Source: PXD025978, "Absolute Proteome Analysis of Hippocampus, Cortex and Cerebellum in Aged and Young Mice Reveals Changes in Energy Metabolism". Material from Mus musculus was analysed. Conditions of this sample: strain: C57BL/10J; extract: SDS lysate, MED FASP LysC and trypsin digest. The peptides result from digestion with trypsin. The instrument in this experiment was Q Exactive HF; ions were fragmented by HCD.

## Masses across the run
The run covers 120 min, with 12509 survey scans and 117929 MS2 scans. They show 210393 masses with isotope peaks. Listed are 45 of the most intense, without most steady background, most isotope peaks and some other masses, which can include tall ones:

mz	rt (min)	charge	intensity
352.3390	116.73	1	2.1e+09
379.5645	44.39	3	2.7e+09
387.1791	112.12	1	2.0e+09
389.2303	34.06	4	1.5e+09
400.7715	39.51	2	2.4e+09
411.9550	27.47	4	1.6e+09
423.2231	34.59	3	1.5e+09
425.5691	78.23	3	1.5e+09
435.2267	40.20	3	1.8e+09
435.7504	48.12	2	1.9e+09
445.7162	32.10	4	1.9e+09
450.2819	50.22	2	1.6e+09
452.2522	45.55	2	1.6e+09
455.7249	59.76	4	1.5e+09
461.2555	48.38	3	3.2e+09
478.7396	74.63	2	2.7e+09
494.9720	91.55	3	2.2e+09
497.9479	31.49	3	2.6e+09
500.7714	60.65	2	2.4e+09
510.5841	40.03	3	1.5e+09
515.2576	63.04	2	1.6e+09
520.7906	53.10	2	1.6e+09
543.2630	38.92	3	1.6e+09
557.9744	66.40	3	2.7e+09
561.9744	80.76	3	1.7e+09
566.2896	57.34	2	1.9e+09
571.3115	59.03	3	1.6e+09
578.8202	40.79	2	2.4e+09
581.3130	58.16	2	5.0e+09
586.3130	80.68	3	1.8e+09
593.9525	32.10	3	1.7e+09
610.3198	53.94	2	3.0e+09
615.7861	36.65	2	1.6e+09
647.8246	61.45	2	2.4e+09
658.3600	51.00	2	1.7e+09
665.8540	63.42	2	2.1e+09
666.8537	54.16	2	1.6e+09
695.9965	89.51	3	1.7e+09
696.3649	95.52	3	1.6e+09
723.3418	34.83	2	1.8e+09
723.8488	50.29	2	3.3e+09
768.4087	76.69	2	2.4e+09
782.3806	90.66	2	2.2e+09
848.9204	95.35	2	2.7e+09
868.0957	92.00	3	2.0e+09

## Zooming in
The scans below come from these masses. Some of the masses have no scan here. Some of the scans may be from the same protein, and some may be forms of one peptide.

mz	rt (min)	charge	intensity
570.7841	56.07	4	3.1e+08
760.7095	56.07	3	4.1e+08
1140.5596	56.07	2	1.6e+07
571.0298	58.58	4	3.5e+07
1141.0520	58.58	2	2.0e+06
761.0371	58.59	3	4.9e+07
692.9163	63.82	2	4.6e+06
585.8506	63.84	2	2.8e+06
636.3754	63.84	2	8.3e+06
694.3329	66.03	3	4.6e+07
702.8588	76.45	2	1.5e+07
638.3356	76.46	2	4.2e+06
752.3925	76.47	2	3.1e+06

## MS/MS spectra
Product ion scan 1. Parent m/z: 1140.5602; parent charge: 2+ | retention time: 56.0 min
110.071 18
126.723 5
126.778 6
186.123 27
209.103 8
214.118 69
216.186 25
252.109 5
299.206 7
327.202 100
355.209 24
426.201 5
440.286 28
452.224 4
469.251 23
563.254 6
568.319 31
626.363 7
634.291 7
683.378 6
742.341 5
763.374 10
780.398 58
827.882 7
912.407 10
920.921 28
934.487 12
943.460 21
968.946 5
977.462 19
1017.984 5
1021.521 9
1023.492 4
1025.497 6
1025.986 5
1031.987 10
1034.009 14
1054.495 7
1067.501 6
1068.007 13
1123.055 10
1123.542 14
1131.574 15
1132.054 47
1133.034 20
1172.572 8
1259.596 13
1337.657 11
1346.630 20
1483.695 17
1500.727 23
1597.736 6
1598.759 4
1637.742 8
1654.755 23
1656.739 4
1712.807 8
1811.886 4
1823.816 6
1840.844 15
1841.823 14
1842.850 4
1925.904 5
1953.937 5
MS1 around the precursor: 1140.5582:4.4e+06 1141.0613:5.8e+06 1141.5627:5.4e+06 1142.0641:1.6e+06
Possible sequences:
- NVIIWGNHSSTQYPDVNHAK [firm]
From: Malate dehydrogenase, cytoplasmic (Mdh1, P14152)
Peaks accounted for: H immonium (110.07), a2 (186.12), internal-HA (209.10), b2 (214.12), internal-NH (252.11), a3 (299.21), b3 (327.20), y3 (355.21), b4 (440.29), y4-17 (452.22), y4 (469.25), internal-PDVNH (563.25), y5 (568.32), b5 (626.36), internal-PDVNHA (634.29), y7-17 (763.37), y7 (780.40), y15^2 (827.88), y16-17^2 (912.41), y16^2 (920.92), b8 (934.49), y8 (943.46), y17-17^2 (968.95), y17^2 (977.46), b9 (1021.52), y18-17^2 (1025.50), b18^2 (1031.99), y18^2 (1034.01), y9-17 (1054.50), b19^2 (1067.50), b19^2+i (1068.01), prec-17^2 (1132.05), y10 (1172.57), y11 (1259.60), b12 (1337.66), y12 (1346.63), y13 (1483.70), b13 (1500.73), y14 (1597.74), y15-17 (1637.74), y15 (1654.76), b15 (1712.81), y16-17 (1823.82), y16 (1840.84), b17 (1925.90)

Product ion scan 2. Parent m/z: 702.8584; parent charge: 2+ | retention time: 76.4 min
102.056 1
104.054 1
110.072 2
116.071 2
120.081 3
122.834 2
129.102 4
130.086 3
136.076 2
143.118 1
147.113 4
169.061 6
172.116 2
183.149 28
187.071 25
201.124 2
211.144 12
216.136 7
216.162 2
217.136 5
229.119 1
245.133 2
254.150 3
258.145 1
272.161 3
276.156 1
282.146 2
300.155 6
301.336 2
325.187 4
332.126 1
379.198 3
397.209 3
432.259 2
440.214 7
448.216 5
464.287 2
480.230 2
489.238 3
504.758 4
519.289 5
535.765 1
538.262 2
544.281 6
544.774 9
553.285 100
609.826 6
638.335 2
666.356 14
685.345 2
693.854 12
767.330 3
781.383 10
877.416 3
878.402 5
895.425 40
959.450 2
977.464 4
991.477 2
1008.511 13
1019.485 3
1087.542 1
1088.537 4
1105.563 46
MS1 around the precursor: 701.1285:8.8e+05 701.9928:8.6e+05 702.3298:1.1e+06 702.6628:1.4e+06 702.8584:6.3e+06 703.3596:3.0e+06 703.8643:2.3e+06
Possible sequences:
- EGLPINDFSREK [firm]
From: Malate dehydrogenase, cytoplasmic (Mdh1, P14152)
Peaks accounted for: a1 (102.06), F immonium (120.08), y1-18 (129.10), y1-17 (130.09), y1 (147.11), b2-18 (169.06), internal-LP-28 (183.15), b2 (187.07), internal-LP (211.14), y2-18 (258.15), a3 (272.16), y2 (276.16), b3-18 (282.15), b3 (300.16), internal-PIN (325.19), b4-18 (379.20), b4 (397.21), y3 (432.26), internal-PIND (440.21), y7^2 (448.22), y8^2 (504.76), y4 (519.29), y9-18^2 (544.28), y9-17^2 (544.77), y9^2 (553.29), y10^2 (609.83), y11^2 (638.34), y5 (666.36), prec-18^2 (693.85), y6 (781.38), y7-18 (877.42), y7-17 (878.40), y7 (895.43), y8-17 (991.48), y8 (1008.51), y9-17 (1088.54), y9 (1105.56)

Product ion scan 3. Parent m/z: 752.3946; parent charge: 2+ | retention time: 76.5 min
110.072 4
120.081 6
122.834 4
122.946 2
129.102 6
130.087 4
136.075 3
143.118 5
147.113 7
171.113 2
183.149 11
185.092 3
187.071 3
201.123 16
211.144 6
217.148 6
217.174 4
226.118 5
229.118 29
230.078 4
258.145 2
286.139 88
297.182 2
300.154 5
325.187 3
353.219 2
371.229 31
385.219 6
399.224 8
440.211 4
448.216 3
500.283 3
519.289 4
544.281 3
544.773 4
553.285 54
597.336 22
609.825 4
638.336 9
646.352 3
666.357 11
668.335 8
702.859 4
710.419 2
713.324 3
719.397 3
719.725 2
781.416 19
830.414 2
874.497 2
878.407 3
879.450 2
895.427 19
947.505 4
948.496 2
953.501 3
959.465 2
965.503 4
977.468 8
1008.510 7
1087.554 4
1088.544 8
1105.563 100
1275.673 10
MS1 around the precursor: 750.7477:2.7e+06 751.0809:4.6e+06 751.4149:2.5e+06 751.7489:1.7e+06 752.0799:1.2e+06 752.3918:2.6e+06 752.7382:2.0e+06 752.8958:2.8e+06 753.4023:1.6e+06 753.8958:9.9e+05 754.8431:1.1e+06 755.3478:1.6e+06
Relative to scan 2, the neutral mass is about 99.07 Da heavier. The two peak together, so the shorter may have broken off the longer in the ion source. Shared peaks include that scan's y5, y7, y7^2, y8, y9, y9^2, y10^2 and y11^2. Shifted by that mass: that scan's b2 to 286.14 (b3 here), b3 to 399.22 (b4 here).
Possible sequences:
- VEGLPINDFSREK [firm]
From: Malate dehydrogenase, cytoplasmic (Mdh1, P14152)
Peaks accounted for: F immonium (120.08), y1-18 (129.10), y1-17 (130.09), internal-GL-28 (143.12), y1 (147.11), internal-GL (171.11), internal-LP-28 (183.15), internal-EG (187.07), a2 (201.12), internal-LP (211.14), b2 (229.12), internal-ND (230.08), a3 (258.15), b3 (286.14), internal-EGL (300.15), internal-PIN (325.19), a4 (371.23), b4 (399.22), internal-PIND (440.21), y7^2 (448.22), y4 (519.29), y9-18^2 (544.28), y9-17^2 (544.77), y9^2 (553.29), y10^2 (609.83), y11^2 (638.34), y5 (666.36), y12^2 (702.86), y7-17 (878.41), y7 (895.43), y8 (1008.51), y9-18 (1087.55), y9-17 (1088.54), y9 (1105.56), y11 (1275.67)

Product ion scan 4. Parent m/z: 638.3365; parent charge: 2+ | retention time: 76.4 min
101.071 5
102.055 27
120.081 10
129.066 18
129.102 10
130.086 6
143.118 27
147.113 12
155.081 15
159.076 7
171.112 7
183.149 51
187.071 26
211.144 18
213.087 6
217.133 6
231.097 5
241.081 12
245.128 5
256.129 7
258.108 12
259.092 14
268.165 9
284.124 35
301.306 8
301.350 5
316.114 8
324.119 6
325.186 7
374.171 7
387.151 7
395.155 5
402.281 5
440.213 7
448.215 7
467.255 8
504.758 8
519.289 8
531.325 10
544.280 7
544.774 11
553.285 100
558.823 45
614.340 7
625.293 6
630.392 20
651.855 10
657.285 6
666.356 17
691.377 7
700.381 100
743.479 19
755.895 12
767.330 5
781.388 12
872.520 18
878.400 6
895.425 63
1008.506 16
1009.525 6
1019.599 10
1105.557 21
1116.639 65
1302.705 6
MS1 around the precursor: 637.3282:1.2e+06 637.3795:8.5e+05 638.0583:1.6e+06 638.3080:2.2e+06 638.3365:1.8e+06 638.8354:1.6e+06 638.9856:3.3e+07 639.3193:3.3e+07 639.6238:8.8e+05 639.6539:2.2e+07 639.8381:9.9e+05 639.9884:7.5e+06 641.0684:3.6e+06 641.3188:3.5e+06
Against scan 2, this peptide measures about 129.04 Da lighter. The two peak together, so the shorter may have broken off the longer in the ion source. Shared peaks include that scan's y5, y6, y7, y7^2, y8, y8^2, y9 and y9^2. Moved by the same mass: that scan's b3 to 171.11 (b2 here), b4 to 268.17 (b3 here).
Possible sequences:
- GLPINDFSREK [firm]
From: Malate dehydrogenase, cytoplasmic (Mdh1, P14152)
Peaks accounted for: E immonium (102.06), F immonium (120.08), y1-18 (129.10), y1-17 (130.09), a2 (143.12), y1 (147.11), b2 (171.11), b3 (268.17), internal-PIN (325.19), internal-PIND (440.21), y7^2 (448.22), y8^2 (504.76), y4 (519.29), y9-18^2 (544.28), y9-17^2 (544.77), y9^2 (553.29), y5 (666.36), y6 (781.39), y7-17 (878.40), y7 (895.43), y8 (1008.51), y9 (1105.56)

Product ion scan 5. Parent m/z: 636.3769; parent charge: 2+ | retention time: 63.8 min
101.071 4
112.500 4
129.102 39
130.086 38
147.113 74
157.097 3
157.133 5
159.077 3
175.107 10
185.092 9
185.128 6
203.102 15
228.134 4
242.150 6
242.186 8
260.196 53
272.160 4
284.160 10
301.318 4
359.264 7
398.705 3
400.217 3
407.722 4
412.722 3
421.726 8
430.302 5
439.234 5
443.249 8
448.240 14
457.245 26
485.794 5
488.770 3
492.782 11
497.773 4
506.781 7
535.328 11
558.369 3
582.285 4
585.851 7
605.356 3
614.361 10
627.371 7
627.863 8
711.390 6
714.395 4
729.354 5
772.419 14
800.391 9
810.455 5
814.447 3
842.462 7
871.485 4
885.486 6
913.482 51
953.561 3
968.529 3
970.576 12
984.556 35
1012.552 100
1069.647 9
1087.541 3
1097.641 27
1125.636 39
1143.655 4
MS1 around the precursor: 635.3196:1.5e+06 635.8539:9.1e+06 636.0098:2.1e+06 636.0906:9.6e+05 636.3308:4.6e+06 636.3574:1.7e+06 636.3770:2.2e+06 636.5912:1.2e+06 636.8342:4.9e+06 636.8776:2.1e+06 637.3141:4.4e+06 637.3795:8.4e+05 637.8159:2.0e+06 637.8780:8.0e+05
Possible sequences:
- TTVQQRGAAVIK [firm]
From: Malate dehydrogenase, cytoplasmic (Mdh1, P14152)
Peaks accounted for: Q immonium (101.07), y1-18 (129.10), y1-17 (130.09), y1 (147.11), a2 (175.11), b2-18 (185.09), b2 (203.10), internal-VQ (228.13), internal-AAV (242.15), y2-18 (242.19), y2 (260.20), b3-18 (284.16), y3 (359.26), b8-18^2 (412.72), b8^2 (421.73), y4 (430.30), b9-18^2 (448.24), b9^2 (457.25), y9^2 (485.79), b10-18^2 (497.77), b10^2 (506.78), y10^2 (535.33), y11^2 (585.85), prec-18^2 (627.37), prec-17^2 (627.86), b6 (714.40), a9 (885.49), b9 (913.48), y9 (970.58), a10 (984.56), b10 (1012.55), y10 (1069.65), a11 (1097.64), b11 (1125.64)

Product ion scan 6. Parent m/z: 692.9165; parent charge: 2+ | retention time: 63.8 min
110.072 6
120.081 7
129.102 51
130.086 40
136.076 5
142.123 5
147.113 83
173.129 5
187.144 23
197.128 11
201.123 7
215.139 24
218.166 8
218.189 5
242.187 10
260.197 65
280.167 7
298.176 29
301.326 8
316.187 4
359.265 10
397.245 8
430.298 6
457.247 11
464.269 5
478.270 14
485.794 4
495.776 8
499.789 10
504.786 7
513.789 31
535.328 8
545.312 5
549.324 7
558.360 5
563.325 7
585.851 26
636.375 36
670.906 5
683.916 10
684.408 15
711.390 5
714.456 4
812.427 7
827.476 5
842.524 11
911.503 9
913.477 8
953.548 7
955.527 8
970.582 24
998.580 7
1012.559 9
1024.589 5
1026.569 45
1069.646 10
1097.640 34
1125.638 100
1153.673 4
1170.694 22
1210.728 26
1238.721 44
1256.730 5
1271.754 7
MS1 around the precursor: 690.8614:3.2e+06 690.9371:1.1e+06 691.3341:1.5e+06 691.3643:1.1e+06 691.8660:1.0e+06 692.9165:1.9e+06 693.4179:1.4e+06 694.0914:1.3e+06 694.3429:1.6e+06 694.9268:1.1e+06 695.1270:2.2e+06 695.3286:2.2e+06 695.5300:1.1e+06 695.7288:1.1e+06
Compared with scan 5, this peptide measures about 113.08 Da heavier. The two peak together, so the shorter may have broken off the longer in the ion source. Shared peaks include that scan's y2, y3, y4, y9, y9^2, y10, y10^2 and y11^2. Shifted by that mass, divided by the ion's charge: that scan's b2 to 316.19 (b3 here), b6 to 827.48 (b7 here), b8^2 to 478.27 (b9^2 here), b9 to 1026.57 (b10 here), b9^2 to 513.79 (b10^2 here).
Possible sequences:
- ITTVQQRGAAVIK [firm]
From: Malate dehydrogenase, cytoplasmic (Mdh1, P14152)
Peaks accounted for: y1-18 (129.10), y1-17 (130.09), y1 (147.11), internal-TV-28 (173.13), a2 (187.14), b2-18 (197.13), internal-TV (201.12), b2 (215.14), y2-18 (242.19), y2 (260.20), b3-18 (298.18), b3 (316.19), y3 (359.27), b4-18 (397.25), y4 (430.30), b9^2 (478.27), y9^2 (485.79), b10-18^2 (504.79), b10^2 (513.79), y10^2 (535.33), y6 (558.36), b11^2 (563.33), y11^2 (585.85), y12^2 (636.38), prec-18^2 (683.92), prec-17^2 (684.41), y7 (714.46), b7 (827.48), y8 (842.52), y9-17 (953.55), b9 (955.53), y9 (970.58), a10 (998.58), b10 (1026.57), y10 (1069.65), a11 (1097.64), b11 (1125.64), y11-17 (1153.67), y11 (1170.69), a12 (1210.73), b12 (1238.72), y12 (1271.75)

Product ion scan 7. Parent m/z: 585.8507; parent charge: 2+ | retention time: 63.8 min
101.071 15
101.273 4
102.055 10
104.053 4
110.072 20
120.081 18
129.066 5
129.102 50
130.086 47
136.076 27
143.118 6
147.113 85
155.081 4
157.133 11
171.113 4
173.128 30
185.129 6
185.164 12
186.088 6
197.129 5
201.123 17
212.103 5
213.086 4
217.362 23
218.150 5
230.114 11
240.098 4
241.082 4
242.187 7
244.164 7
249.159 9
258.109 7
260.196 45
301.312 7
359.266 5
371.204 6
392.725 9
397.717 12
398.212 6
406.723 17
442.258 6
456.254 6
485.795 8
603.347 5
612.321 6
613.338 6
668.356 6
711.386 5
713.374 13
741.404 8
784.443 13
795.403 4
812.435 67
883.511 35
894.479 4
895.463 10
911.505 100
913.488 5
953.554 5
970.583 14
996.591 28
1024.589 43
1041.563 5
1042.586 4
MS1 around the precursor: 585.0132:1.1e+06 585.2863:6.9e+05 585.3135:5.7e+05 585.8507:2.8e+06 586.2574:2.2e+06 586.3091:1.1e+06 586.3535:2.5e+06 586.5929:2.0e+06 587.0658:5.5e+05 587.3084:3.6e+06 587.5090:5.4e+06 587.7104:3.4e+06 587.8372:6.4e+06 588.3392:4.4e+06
Relative to scan 5, the neutral mass is about 101.05 Da lighter. The two peak together, so the shorter may have broken off the longer in the ion source. Recurring here: that scan's y1, y2, y3, y9 and y9^2. Shifted by that mass, divided by the ion's charge: scan 5's b6 to 613.34 (b5 here), b8^2 to 371.20 (b7^2 here), b9 to 812.44 (b8 here), b9^2 to 406.72 (b8^2 here), b10 to 911.51 (b9 here).
Possible sequences:
- TVQQRGAAVIK [firm]
From: Malate dehydrogenase, cytoplasmic (Mdh1, P14152)
Peaks accounted for: Q immonium (101.07), internal-GA (129.07), y1-18 (129.10), y1-17 (130.09), internal-AV-28 (143.12), y1 (147.11), internal-AV (171.11), a2 (173.13), b2 (201.12), y2-18 (242.19), y2 (260.20), y3 (359.27), b7^2 (371.20), b8-18^2 (397.72), b8-17^2 (398.21), b8^2 (406.72), b9^2 (456.25), y9^2 (485.80), b5 (613.34), b7 (741.40), a8 (784.44), b8-17 (795.40), b8 (812.44), a9 (883.51), b9-17 (894.48), b9 (911.51), y9-17 (953.55), y9 (970.58), a10 (996.59), b10 (1024.59)

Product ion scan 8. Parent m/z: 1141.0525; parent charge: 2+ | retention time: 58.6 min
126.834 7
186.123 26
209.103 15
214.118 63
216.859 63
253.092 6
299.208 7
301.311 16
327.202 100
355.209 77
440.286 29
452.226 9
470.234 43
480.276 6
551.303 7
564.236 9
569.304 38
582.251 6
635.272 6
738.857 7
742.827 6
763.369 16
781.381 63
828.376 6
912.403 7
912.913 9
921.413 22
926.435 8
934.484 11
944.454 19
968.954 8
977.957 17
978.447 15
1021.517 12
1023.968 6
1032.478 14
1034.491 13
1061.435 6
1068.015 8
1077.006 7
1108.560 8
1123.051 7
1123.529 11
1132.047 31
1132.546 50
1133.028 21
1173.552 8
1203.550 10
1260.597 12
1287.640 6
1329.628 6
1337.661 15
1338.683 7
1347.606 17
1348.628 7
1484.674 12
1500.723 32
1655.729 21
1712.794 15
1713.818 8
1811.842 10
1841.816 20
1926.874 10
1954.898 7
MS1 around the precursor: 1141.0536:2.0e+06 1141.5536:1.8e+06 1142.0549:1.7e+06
Against scan 1, the neutral mass is about 0.98 Da heavier. Recurring here: scan 1's b3, b4, b8, b9, b12, b13, b15 and y3. Shifted by that mass, divided by the ion's charge: scan 1's b17 to 1926.87, b18^2 to 1032.48, b19^2 to 1068.02, y4 to 470.23, y5 to 569.30.
Possible sequences:
- NVIIWGNHSSTQYPDVN[Deamidated]HAK [firm]
From: Malate dehydrogenase, cytoplasmic (Mdh1, P14152)
Peaks accounted for: a2 (186.12), internal-HA (209.10), b2 (214.12), internal-N[Deamidated]H (253.09), a3 (299.21), b3 (327.20), y3 (355.21), b4 (440.29), y4-18 (452.23), y4 (470.23), internal-PDVN[Deamidated]H (564.24), y5 (569.30), y13^2 (742.83), y7-18 (763.37), y7 (781.38), y15^2 (828.38), y16-18^2 (912.40), y16-17^2 (912.91), y16^2 (921.41), y8-18 (926.44), b8 (934.48), y8 (944.45), y17-18^2 (968.95), y17^2 (977.96), b9 (1021.52), b18-17^2 (1023.97), b18^2 (1032.48), y18^2 (1034.49), b19^2 (1068.02), b10 (1108.56), prec-18^2 (1132.05), prec-17^2 (1132.55), y10 (1173.55), y11 (1260.60), y12-18 (1329.63), b12 (1337.66), y12 (1347.61), y13 (1484.67), b13 (1500.72), y15 (1655.73), b15 (1712.79), b16 (1811.84), y16 (1841.82), b17 (1926.87), y17 (1954.90)

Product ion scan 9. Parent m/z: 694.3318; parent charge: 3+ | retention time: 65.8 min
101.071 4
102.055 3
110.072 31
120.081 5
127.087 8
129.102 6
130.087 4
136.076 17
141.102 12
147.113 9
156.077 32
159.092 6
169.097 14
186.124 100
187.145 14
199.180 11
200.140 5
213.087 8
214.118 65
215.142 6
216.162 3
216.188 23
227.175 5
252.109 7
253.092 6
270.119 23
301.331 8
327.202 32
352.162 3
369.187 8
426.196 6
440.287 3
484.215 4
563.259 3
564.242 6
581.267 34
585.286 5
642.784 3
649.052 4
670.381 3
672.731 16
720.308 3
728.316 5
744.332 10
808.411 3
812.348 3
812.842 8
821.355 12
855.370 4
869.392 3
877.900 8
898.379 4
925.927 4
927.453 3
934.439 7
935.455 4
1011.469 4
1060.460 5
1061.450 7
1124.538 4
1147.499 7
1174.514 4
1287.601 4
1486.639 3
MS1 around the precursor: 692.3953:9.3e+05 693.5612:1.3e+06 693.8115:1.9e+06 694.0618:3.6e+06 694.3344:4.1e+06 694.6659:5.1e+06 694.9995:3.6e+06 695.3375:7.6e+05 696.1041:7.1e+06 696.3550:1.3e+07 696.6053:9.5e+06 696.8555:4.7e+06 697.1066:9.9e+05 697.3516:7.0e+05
Relative to scan 1, the neutral mass is about 199.13 Da lighter. The peaks in common include scan 1's b2, b3 and b4. Moved by the same mass: that scan's y3 to 156.08 (y1 here), y4 to 270.12 (y2 here), y5 to 369.19 (y3 here), y7 to 581.27 (y5 here), y8 to 744.33 (y6 here).
Possible sequences:
- NVIIWGNHSSTQYPDVNH [firm]
From: Malate dehydrogenase, cytoplasmic (Mdh1, P14152)
Peaks accounted for: Q immonium (101.07), H immonium (110.07), Y immonium (136.08), y1 (156.08), W immonium (159.09), a2 (186.12), internal-II-28 (199.18), internal-PD (213.09), b2 (214.12), internal-II (227.18), y2-18 (252.11), y2-17 (253.09), y2 (270.12), b3 (327.20), y3-17 (352.16), y3 (369.19), internal-PDVN (426.20), b4 (440.29), y4 (484.22), y5-18 (563.26), y5-17 (564.24), y5 (581.27), y11^2 (642.78), y13^2 (728.32), y6 (744.33), y14-18^2 (812.35), y14-17^2 (812.84), y14^2 (821.36), y7-17 (855.37), y15^2 (877.90), y16-17^2 (925.93), y16^2 (934.44), y9 (1060.46), y10 (1147.50)

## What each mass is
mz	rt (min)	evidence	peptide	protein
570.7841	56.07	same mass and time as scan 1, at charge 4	NVIIWGNHSSTQYPDVNHAK	Mdh1
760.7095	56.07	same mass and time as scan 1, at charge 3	NVIIWGNHSSTQYPDVNHAK	Mdh1
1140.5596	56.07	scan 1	NVIIWGNHSSTQYPDVNHAK	Mdh1
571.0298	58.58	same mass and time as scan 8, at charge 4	NVIIWGNHSSTQYPDVN[Deamidated]HAK	Mdh1
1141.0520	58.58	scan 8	NVIIWGNHSSTQYPDVN[Deamidated]HAK	Mdh1
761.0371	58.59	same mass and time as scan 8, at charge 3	NVIIWGNHSSTQYPDVN[Deamidated]HAK	Mdh1
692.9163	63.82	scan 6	ITTVQQRGAAVIK	Mdh1
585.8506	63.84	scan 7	TVQQRGAAVIK	Mdh1
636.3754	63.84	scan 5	TTVQQRGAAVIK	Mdh1
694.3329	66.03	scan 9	NVIIWGNHSSTQYPDVNH	Mdh1
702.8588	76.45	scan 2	EGLPINDFSREK	Mdh1
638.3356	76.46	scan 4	GLPINDFSREK	Mdh1
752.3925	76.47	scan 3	VEGLPINDFSREK	Mdh1

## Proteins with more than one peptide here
- Scans 1, 2, 3, 4, 5, 6, 7, 8 and 9: 8 peptides of Malate dehydrogenase, cytoplasmic (Mdh1, P14152). These scans cover residues 180-199, 224-236 and 300-312 of its 334 residues.